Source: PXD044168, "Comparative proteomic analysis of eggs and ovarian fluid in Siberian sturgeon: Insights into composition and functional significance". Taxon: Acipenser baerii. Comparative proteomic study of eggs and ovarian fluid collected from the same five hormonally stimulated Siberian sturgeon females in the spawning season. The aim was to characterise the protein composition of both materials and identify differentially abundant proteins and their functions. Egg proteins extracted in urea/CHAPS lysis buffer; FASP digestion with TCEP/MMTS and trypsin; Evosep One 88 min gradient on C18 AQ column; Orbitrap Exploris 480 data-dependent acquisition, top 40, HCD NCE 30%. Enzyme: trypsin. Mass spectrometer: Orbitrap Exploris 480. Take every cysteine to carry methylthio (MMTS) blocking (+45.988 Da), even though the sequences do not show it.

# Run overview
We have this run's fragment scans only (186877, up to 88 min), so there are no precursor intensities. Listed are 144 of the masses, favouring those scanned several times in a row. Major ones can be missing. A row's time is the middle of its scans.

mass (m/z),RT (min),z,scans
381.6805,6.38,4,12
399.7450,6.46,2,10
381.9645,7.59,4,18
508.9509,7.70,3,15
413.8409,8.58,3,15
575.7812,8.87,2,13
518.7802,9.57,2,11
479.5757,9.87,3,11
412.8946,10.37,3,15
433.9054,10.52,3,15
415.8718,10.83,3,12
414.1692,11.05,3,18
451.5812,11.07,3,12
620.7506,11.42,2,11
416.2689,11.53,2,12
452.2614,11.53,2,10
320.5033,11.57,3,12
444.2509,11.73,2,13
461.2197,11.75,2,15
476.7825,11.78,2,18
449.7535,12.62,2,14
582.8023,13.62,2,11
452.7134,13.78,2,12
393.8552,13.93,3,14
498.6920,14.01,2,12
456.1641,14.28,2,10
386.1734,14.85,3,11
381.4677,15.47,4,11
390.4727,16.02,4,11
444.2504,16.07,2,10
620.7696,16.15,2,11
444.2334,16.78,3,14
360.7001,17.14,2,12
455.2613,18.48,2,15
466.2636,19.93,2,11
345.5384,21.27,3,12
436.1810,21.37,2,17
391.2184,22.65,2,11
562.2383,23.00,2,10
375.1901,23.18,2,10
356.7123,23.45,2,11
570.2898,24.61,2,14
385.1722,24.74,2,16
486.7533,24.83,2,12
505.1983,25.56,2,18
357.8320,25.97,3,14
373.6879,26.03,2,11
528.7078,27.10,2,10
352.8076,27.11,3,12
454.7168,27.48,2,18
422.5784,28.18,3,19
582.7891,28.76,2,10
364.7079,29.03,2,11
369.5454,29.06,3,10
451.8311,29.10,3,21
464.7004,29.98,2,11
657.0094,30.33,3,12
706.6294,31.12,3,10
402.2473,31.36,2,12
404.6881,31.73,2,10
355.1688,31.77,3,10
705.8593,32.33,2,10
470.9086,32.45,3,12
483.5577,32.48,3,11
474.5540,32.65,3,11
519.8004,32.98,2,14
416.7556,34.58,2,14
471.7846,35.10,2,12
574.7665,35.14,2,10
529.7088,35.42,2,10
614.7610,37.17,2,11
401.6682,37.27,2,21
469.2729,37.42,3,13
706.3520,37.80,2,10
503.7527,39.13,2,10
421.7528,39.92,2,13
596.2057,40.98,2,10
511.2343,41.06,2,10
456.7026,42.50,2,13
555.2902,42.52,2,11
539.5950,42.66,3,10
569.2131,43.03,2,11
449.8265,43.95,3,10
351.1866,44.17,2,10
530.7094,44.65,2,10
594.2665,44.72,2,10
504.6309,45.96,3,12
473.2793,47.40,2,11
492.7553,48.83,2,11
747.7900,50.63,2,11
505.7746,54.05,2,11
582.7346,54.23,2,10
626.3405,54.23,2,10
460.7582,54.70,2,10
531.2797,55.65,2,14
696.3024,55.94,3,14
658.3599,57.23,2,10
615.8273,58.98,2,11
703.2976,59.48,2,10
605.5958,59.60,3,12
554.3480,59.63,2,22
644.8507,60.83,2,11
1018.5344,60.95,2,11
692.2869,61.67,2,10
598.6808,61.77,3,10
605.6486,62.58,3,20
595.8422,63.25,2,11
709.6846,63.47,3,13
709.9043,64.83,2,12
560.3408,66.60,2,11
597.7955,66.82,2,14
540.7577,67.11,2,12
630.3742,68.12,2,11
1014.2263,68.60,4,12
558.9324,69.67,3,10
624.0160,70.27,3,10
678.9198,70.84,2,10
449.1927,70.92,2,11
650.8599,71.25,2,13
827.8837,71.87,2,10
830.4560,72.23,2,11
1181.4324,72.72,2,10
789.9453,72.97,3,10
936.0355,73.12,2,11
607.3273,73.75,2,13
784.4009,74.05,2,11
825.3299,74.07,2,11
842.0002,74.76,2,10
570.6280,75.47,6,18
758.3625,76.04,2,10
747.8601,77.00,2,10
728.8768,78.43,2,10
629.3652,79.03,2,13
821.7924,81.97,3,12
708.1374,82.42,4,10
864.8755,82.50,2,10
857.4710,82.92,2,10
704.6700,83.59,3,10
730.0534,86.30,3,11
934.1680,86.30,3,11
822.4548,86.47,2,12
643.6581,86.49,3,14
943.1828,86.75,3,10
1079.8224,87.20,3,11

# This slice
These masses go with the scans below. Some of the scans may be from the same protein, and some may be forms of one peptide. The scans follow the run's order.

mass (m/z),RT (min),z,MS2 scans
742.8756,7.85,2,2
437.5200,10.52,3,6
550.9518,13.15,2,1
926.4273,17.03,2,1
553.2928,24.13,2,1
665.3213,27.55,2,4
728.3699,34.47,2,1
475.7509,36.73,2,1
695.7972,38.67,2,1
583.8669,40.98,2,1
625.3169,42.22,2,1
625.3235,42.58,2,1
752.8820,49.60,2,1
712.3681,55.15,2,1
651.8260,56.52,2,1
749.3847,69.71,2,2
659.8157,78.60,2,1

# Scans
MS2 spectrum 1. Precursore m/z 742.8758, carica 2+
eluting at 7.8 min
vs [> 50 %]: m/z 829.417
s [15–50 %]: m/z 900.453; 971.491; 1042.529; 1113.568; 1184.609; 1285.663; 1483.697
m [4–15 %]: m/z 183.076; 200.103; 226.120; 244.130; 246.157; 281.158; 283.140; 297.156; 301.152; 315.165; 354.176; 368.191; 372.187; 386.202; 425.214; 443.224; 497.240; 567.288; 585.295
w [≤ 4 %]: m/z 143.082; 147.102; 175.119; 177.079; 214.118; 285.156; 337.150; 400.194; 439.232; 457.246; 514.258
Peak annotations: y8 at 829.417, y10 at 971.491, y11 at 1042.529, y9 at 900.453, y12 at 1113.568, y13 at 1184.609, y14 at 1285.663, b2 at 200.103, b3 at 301.152, b3-H2O at 283.140, b4-H2O at 354.176, b2-NH3 at 183.076, b5-H2O at 425.214, b5 at 443.224, internal TAAA at 315.165, b7 at 585.295, b7-H2O at 567.288, internal TAA-H2O at 226.120, y2 at 246.157, internal TAA at 244.130, b6-NH3 at 497.240, b4 at 372.187, b6 at 514.258, internal AA at 143.082, internal AAAA at 285.156, internal AAA at 214.118, y1 at 175.119
Leading candidate: AQTAAAAAPASQAEAR
Estimated confidence: near certain, 99%
Lower-ranked matches: none in contention
From: Succinate dehydrogenase [ubiquinone] iron-sulfur subunit, mitochondrial (sdhb, A0AAD8CTH6, Acipenser oxyrinchus)

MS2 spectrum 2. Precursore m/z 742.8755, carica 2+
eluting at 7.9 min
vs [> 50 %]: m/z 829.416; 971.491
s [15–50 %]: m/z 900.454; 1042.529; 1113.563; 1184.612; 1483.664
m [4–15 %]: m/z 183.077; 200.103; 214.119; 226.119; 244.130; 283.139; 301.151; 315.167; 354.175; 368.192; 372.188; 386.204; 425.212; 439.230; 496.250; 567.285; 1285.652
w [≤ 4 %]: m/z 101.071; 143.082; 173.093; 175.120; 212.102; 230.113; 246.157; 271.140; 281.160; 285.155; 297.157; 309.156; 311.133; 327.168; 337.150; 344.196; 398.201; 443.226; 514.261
The same precursor as scan 1 and at about the same time. The peaks in common include scan 1's y2, y8, y9, y10, y11, y12, y13 and y14.
Peak annotations: y8 at 829.416, y10 at 971.491, y11 at 1042.529, y9 at 900.454, y12 at 1113.563, y13 at 1184.612, b2 at 200.103, y14 at 1285.652, b3-H2O at 283.139, b4-H2O at 354.175, b3 at 301.151, b5-H2O at 425.212, internal TAA at 244.130, b6-H2O at 496.250, b7-H2O at 567.285, b4 at 372.188, internal TAAA at 315.167, internal TAA-H2O at 226.119, b2-NH3 at 183.077, internal AAA at 214.119, y2 at 246.157, b6 at 514.261, internal TA at 173.093, b5 at 443.226, y1 at 175.120, internal AA at 143.082, internal AAAA at 285.155, internal APAS at 327.168, immonium Q at 101.071, internal QT at 230.113, a4 at 344.196, internal QT-H2O at 212.102
Leading candidate: AQTAAAAAPASQAEAR
Estimated confidence: near certain, 99%
Lower-ranked matches: none in contention
From: Succinate dehydrogenase [ubiquinone] iron-sulfur subunit, mitochondrial (sdhb, A0AAD8CTH6, Acipenser oxyrinchus)

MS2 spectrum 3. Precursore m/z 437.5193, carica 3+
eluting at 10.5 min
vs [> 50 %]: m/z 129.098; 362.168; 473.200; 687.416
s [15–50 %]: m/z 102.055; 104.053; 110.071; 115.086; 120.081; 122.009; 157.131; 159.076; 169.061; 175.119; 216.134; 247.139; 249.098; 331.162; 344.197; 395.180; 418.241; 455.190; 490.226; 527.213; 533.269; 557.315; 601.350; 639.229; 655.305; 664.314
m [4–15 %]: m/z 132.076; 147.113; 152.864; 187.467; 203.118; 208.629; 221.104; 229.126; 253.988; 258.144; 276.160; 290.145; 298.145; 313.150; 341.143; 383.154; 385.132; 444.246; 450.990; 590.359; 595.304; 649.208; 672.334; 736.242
Peak annotations: nothing assigned
Leading candidate: none found

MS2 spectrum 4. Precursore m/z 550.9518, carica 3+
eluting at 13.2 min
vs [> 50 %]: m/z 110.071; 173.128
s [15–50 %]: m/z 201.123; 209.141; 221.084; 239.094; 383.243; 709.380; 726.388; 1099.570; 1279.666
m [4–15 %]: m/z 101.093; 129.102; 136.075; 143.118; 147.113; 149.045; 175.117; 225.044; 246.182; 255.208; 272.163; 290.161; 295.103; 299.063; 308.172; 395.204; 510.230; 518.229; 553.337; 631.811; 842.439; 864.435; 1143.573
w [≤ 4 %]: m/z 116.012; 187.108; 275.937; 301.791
Peak annotations: a2 at 173.128, immonium H at 110.071, b2 at 201.123, y3 at 383.243, y11 at 1143.573, internal AVH at 308.172, internal AVHS at 395.204, y12-H2O++ at 631.811, y1-H2O at 129.102, y8 at 842.439, y5 at 553.337, y2 at 246.182, b3 at 272.163, y1 at 147.113
Leading candidate: TVAVHSDVDSSAVHVK
Estimated confidence: very likely, 95%
Lower-ranked matches: none in contention
From: Propionyl-CoA carboxylase alpha chain, mitochondrial (Pcca, A0AAD8DFP8, Acipenser oxyrinchus)

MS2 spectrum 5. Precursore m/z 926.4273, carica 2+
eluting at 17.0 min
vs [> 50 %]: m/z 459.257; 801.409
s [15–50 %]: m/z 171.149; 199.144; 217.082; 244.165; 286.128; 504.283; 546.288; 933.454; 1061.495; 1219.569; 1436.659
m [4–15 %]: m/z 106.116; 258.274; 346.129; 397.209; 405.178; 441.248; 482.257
Peak annotations: y9 at 801.409, y5 at 459.257, y13 at 1219.569, a2 at 171.149, b2 at 199.144, internal SE at 217.082, y6 at 546.288, y11 at 1061.495, y5-H2O at 441.248, b4-H2O at 397.209
Leading candidate: VVSESEGTEMPASSPGTGK isolated at M+2
Estimated confidence: very likely, 90%
Lower-ranked matches: none in contention
From: Ubiquitin-conjugating enzyme E2 D4 (EOD39_1052, A0A444UHL6, Acipenser ruthenus)

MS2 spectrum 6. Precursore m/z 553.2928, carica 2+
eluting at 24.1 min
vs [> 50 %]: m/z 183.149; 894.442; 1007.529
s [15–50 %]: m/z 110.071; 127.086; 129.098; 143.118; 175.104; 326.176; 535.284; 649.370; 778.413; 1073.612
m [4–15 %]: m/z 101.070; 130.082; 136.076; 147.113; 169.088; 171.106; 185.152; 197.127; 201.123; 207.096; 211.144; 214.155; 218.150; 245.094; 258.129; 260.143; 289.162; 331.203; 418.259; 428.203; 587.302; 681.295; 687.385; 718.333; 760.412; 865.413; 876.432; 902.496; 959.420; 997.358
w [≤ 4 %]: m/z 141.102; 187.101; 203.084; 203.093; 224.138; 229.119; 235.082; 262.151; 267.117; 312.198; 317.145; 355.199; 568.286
Peak annotations: y9 at 902.496, immonium Q at 101.070, y1 at 147.113, y4 at 418.259, y2-NH3 at 201.123, y2 at 218.150, b2 at 203.084
Leading candidate: AMGEQAVSLAK isolated at M+1
Estimated confidence: toss-up, 55%
Lower-ranked matches: none in contention
From: Propionyl-CoA carboxylase alpha chain, mitochondrial (Pcca, A0AAD8DFP8, Acipenser oxyrinchus), if the peptide is right

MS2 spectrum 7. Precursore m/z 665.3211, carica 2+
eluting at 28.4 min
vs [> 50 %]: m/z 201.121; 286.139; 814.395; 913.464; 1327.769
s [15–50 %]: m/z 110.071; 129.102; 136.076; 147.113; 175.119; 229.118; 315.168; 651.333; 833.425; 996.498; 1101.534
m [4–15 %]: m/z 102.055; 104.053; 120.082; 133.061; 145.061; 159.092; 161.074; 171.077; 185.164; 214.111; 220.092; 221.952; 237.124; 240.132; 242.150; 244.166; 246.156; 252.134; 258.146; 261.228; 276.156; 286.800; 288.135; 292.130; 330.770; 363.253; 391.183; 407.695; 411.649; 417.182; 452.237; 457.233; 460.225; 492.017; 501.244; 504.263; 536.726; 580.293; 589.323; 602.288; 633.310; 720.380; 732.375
Peak annotations: y1-H2O at 129.102, y7 at 833.425, y8 at 996.498, immonium Y at 136.076, y1 at 147.113, y6 at 732.375, y2 at 276.156, y5 at 633.310, y4 at 504.263, b2 at 145.061, y2-H2O at 258.146, immonium E at 102.055, y3 at 391.183
Leading candidate: SGSTYTVELDEK isolated at M+1
Estimated confidence: very likely, 90%
Lower-ranked matches: none in contention
From: Propionyl-CoA carboxylase alpha chain, mitochondrial (Pcca, A0AAD8DFP8, Acipenser oxyrinchus)

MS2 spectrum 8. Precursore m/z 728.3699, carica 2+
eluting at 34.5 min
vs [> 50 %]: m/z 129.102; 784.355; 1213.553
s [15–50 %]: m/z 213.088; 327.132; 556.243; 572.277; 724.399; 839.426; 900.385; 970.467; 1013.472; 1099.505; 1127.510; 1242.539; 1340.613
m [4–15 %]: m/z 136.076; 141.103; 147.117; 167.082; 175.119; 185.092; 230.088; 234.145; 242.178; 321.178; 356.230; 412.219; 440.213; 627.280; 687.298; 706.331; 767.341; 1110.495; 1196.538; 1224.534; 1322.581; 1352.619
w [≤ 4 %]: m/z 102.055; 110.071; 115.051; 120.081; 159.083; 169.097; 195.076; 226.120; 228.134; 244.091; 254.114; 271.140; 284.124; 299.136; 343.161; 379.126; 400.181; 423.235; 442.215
Peak annotations: y10 at 1213.553, y8 at 970.467, y9 at 1099.505, y6 at 724.399, y7 at 839.426, y1 at 175.119, b3 at 356.230, y3 at 423.235, immonium E at 102.055, immonium F at 120.081
Leading candidate: IKNEMDSTLTFR isolated at M+1
Estimated confidence: near certain, 99%
Lower-ranked matches: none in contention
From: Succinate dehydrogenase [ubiquinone] iron-sulfur subunit, mitochondrial (sdhb, A0AAD8CTH6, Acipenser oxyrinchus)

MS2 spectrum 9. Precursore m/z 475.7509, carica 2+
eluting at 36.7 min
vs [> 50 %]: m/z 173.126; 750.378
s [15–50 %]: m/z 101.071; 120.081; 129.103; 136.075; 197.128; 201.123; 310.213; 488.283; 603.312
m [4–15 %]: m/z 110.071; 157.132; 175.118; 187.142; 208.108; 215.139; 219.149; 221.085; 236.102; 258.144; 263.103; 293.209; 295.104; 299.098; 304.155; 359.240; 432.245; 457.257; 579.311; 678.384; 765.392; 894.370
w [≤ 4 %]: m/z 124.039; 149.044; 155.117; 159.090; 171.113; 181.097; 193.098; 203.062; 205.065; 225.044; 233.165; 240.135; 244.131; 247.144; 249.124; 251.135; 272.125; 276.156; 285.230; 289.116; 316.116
Peak annotations: y6 at 750.378, a2 at 173.126, b2 at 201.123, y4 at 488.283, y5 at 603.312, immonium F at 120.081, y1 at 175.118, y3 at 359.240, internal FD at 263.103, internal VF-CO at 219.149, internal VF at 247.144, internal DEA at 316.116
Leading candidate: TVFDEAIR
Estimated confidence: very likely, 85%
Lower-ranked matches: none in contention
From: Ubiquitin carboxyl-terminal hydrolase 42 (EOD39_11977, A0A444UMF9, Acipenser ruthenus)

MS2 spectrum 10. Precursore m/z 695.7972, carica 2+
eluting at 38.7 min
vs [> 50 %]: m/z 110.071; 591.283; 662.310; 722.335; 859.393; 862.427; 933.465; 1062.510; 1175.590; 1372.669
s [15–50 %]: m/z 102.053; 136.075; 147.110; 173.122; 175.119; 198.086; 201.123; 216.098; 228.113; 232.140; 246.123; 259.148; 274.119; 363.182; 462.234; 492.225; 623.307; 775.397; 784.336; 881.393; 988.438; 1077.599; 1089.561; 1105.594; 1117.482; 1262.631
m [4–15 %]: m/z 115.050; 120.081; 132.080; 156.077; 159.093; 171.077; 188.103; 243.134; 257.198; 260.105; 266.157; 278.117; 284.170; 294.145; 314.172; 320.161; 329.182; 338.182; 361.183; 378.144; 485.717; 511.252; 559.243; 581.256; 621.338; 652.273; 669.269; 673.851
Peak annotations: y7 at 859.393, immonium H at 110.071, y6 at 722.335, y9 at 1117.482, a2 at 246.123, b2 at 274.119, y8 at 988.438, y1 at 175.119, y2 at 232.140, y4 at 492.225, y3 at 363.182, y9++ at 559.243, y10++ at 652.273, b5 at 669.269, immonium W at 159.093, y8-H2O++ at 485.717
Leading candidate: SWEEHMVEMGR
Estimated confidence: near certain, 99%
Lower-ranked matches: none in contention
From: Ubiquitin-conjugating enzyme E2 D4 (EOD39_1052, A0A444UHL6, Acipenser ruthenus)
Looks chimeric with: QSLEASLAETEGR/2 at m/z 695.84, with b2 at 216.098, b3 at 329.182, y3 at 361.183, y4 at 462.234, y6 at 662.310, y7 at 775.397, y8 at 862.427, y9 at 933.465, y10 at 1062.510, y11 at 1175.590, y12 at 1262.631

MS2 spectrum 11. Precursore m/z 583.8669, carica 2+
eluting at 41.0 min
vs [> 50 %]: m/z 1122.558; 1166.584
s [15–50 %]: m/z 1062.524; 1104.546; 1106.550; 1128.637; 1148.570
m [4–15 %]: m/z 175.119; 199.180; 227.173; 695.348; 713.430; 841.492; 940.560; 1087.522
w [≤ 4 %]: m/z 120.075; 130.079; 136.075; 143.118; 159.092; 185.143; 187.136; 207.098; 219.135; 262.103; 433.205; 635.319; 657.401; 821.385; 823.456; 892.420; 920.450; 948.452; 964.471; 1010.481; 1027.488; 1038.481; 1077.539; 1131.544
Peak annotations: y6 at 713.430, y8 at 940.560, a2 at 199.180, y1 at 175.119, b2 at 227.173, y7 at 841.492
Leading candidate: IIVQPQTVLR
Estimated confidence: likely, 70%
Lower-ranked matches: none in contention
From: Large ribosomal subunit protein bL21m (MRPL21, A0AAD8G1S6, Acipenser oxyrinchus), if the peptide is right

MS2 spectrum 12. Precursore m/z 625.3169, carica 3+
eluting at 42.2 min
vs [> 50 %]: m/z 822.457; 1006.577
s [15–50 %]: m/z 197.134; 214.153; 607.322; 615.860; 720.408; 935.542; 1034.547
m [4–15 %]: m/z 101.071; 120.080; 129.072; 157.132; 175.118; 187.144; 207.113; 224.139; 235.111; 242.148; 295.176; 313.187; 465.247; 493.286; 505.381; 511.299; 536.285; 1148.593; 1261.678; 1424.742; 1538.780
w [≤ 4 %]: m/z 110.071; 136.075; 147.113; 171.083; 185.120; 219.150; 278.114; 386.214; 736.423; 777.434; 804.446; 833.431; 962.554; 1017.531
Peak annotations: y10 at 1034.547, a2 at 207.113, y11 at 1148.593, y12 at 1261.678, y13 at 1424.742, y1 at 175.118, b2 at 235.111, immonium F at 120.080, immonium Y at 136.075, y7 at 736.423, y10-NH3 at 1017.531, y4 at 386.214, y8-NH3 at 833.431
Leading candidate: SFVN(deam)YLNPSNPPRPGGR isolated at M+1
Estimated confidence: likely, 80%
Lower-ranked matches: SFVNYLNPSNPPRPGGR isolated at M+2 [long shot, 5%]
The 1 Da shift has two readings: isotope or deamidation.
From: Zona pellucida sperm-binding protein 3 (A0A345CI02, Acipenser ruthenus)

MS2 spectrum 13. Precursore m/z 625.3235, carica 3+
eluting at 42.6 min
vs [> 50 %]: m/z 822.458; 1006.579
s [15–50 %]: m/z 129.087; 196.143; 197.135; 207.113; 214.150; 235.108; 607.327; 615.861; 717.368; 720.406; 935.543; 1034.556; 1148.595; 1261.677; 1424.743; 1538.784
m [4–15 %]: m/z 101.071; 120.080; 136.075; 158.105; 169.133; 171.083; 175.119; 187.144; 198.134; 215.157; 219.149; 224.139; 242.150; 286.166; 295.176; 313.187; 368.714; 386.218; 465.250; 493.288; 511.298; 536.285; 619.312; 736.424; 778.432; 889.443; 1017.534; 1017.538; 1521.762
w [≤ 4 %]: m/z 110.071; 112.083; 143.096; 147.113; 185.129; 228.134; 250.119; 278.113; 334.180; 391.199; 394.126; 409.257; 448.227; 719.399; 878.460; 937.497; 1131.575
Peak annotations: y10 at 1034.556, y11 at 1148.595, y12 at 1261.677, a2 at 207.113, y7-NH3 iso1 at 720.406, y14 at 1538.784, y13 at 1424.743, b2 at 235.108, y1 at 175.119, immonium F at 120.080, immonium Y at 136.075, y7++ at 368.714, y4 at 386.218, y14-NH3 at 1521.762, y7 at 736.424, y10-NH3 at 1017.534, y9 at 937.497, y11-NH3 at 1131.575, internal NYL at 391.199, y7-NH3 at 719.399, b4 at 448.227, b3 at 334.180
Leading candidate: SFVNYLNPSNPPRPGGR isolated at M+2
Estimated confidence: near certain, 99%
Lower-ranked matches: none in contention
From: Zona pellucida sperm-binding protein 3 (A0A345CI02, Acipenser ruthenus)

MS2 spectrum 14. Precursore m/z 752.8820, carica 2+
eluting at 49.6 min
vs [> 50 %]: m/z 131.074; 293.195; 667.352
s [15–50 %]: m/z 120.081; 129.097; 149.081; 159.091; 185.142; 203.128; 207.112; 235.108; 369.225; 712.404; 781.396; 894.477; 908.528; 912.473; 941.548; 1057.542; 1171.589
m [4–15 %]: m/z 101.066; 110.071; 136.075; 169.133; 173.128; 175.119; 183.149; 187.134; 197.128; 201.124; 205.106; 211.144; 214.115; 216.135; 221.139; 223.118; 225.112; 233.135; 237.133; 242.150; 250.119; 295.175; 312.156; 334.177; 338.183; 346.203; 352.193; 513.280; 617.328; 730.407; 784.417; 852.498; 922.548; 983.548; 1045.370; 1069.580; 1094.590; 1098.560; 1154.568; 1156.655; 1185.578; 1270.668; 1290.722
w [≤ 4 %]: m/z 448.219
Peak annotations: y6 at 667.352, y7 at 781.396, y8 at 894.477, y10 at 1171.589, a2 at 207.112, b2 at 235.108, y9 at 1057.542, y3 at 369.225, immonium F at 120.081, y1 at 175.119, immonium Y at 136.075, y10-NH3 at 1154.568, b3 at 334.177, b4 at 448.219
Leading candidate: SFVNYLNPSNPPR
Estimated confidence: near certain, 99%
Lower-ranked matches: none in contention
From: Zona pellucida sperm-binding protein 3 (A0A345CI02, Acipenser ruthenus)

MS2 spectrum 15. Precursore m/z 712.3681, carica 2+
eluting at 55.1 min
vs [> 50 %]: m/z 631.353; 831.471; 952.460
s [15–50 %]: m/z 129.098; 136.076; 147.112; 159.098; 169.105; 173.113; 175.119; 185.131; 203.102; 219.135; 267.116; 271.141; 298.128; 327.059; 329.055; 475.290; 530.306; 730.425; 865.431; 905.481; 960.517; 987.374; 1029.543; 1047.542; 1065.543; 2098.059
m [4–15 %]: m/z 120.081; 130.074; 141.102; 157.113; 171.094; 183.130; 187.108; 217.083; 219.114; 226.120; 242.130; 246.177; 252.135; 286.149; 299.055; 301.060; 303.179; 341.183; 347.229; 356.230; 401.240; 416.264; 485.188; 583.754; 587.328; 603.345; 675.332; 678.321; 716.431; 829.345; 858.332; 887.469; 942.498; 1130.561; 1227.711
Peak annotations: y9 at 952.460, y10-H2O at 1047.542, y10 at 1065.543, y8 at 865.431, y1 at 147.112, y5 at 475.290, y6 at 603.345, y4-NH3 at 401.240, b4-H2O at 341.183, b2 at 187.108, y7 at 716.431, y3 at 347.229
Leading candidate: VSTALSCIQGASIK
Estimated confidence: near certain, 99%
Lower-ranked matches: none in contention
From: Dual specificity protein phosphatase CDC14A (EOD39_2474, A0A444U0R3, Acipenser ruthenus)

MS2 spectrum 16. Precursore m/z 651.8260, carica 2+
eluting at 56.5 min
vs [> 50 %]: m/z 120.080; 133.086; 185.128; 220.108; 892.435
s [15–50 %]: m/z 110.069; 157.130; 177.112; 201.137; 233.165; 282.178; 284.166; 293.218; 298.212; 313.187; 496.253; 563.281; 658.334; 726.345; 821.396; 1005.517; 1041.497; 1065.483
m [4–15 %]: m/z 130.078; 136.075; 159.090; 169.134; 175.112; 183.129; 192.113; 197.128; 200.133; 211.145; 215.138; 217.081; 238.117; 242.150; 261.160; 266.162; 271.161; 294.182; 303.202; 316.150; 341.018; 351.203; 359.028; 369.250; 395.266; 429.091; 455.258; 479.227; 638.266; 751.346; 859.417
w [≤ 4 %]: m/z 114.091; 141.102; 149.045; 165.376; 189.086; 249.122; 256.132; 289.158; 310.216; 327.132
Peak annotations: immonium F at 120.080, y5 at 563.281, a2 at 233.165, y9 at 1041.497, y6 at 726.345, y3 at 351.203, b2 at 261.160, immonium Y at 136.075, y2 at 294.182
Leading candidate: FLTDVYPDGFK isolated at M+1
Estimated confidence: toss-up, 50%
Lower-ranked matches: none in contention
From: Propionyl-CoA carboxylase alpha chain, mitochondrial (Pcca, A0AAD8DFP8, Acipenser oxyrinchus), if the peptide is right

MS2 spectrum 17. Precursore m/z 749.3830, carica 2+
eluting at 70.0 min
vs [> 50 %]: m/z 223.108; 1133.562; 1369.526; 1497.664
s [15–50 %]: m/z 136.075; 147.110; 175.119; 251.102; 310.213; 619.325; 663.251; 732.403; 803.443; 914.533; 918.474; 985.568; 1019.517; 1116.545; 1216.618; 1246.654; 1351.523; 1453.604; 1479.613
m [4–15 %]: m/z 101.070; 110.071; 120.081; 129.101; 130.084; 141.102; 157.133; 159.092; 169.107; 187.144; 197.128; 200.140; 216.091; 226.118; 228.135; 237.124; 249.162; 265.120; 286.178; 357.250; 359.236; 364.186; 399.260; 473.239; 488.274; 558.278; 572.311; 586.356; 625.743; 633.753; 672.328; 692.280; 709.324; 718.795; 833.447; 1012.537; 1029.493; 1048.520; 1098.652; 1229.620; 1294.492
Peak annotations: y10 at 1133.562, a2 at 223.108, b2 at 251.102, y8 at 918.474, y7 at 803.443, y9 at 1019.517, y5 at 619.325, y11 at 1246.654, immonium Y at 136.075, y6 at 732.403, y10-NH3 at 1116.545, y1 at 175.119, y11-NH3 at 1229.620, y3 at 359.236, y10-H2O++ at 558.278, b3 at 364.186, y4 at 488.274
Leading candidate: SYLNTDAIMEAIR isolated at M+1
Estimated confidence: very likely, 90%
Lower-ranked matches: none in contention
From: Propionyl-CoA carboxylase alpha chain, mitochondrial (Pcca, A0AAD8DFP8, Acipenser oxyrinchus)

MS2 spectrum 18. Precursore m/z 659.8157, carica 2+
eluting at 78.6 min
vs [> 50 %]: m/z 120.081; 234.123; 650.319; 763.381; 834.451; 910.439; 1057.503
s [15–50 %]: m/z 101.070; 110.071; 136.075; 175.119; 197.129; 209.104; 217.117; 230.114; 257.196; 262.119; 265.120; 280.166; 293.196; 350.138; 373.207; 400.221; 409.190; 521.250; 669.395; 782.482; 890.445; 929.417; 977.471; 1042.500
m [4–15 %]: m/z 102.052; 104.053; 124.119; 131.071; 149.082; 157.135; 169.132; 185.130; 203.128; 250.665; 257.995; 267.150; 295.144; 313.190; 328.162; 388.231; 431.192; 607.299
Peak annotations: immonium F at 120.081, y8 at 1057.503, y7 at 910.439, a2 at 234.123, y6 at 763.381, b7 at 929.417, b2 at 262.119, y4 at 521.250, b3 at 409.190, y1 at 175.119, internal FF-CO at 267.150, internal FF at 295.144, immonium M at 104.053
Leading candidate: NFFFLEMNTR
Estimated confidence: near certain, 99%
Lower-ranked matches: none in contention
From: Propionyl-CoA carboxylase alpha chain, mitochondrial (Pcca, A0AAD8DFP8, Acipenser oxyrinchus)

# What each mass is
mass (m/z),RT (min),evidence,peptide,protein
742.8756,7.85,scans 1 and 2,AQTAAAAAPASQAEAR,sdhb
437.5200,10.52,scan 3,no label,-
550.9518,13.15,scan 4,TVAVHSDVDSSAVHVK,Pcca
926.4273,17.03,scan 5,VVSESEGTEMPASSPGTGK isolated at M+2,Ubiquitin-conjugating enzyme E2 D4 (A0A444UHL6)
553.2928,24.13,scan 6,AMGEQAVSLAK isolated at M+1 (uncertain),"Pcca, if the peptide is right"
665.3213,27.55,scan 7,SGSTYTVELDEK isolated at M+1,Pcca
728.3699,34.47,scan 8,IKNEMDSTLTFR isolated at M+1,sdhb
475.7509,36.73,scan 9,TVFDEAIR,Ubiquitin carboxyl-terminal hydrolase 42 (A0A444UMF9)
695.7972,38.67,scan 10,SWEEHMVEMGR,Ubiquitin-conjugating enzyme E2 D4 (A0A444UHL6)
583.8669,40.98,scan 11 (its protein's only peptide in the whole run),IIVQPQTVLR (uncertain),"MRPL21, if the peptide is right (rests on one peptide)"
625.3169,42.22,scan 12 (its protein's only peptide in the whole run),SFVN(deam)YLNPSNPPRPGGR isolated at M+1 (uncertain),Zona pellucida sperm-binding protein 3 (A0A345CI02) (rests on one peptide)
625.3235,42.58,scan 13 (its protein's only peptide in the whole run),SFVNYLNPSNPPRPGGR isolated at M+2,Zona pellucida sperm-binding protein 3 (A0A345CI02) (rests on one peptide)
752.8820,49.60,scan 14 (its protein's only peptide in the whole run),SFVNYLNPSNPPR,Zona pellucida sperm-binding protein 3 (A0A345CI02) (rests on one peptide)
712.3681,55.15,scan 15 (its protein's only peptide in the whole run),VSTALSCIQGASIK,Dual specificity protein phosphatase CDC14A (A0A444U0R3) (rests on one peptide)
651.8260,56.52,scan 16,FLTDVYPDGFK isolated at M+1 (uncertain),"Pcca, if the peptide is right"
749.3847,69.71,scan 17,SYLNTDAIMEAIR isolated at M+1,Pcca
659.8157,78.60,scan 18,NFFFLEMNTR,Pcca

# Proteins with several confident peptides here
- Scans 1, 2 and 8: 2 peptides of Succinate dehydrogenase [ubiquinone] iron-sulfur subunit, mitochondrial (sdhb, A0AAD8CTH6, Acipenser oxyrinchus). These scans cover residues 29-44 and 85-96 of its 287 residues.
- Scans 4, 7, 17 and 18: 4 peptides of Propionyl-CoA carboxylase alpha chain, mitochondrial (Pcca, A0AAD8DFP8, Acipenser oxyrinchus). These scans cover residues 72-87, 103-115, 327-336 and 561-572 of its 712 residues. Scans 6 and 16 may belong here too.
- Scans 5 and 10: 2 peptides of Ubiquitin-conjugating enzyme E2 D4 (EOD39_1052, A0A444UHL6, Acipenser ruthenus). These scans cover residues 139-149 and 177-195 of its 205 residues.
- Scans 12, 13 and 14: 2 peptides of Zona pellucida sperm-binding protein 3 (A0A345CI02, Acipenser ruthenus). These scans cover residues 6-22 of its 342 residues.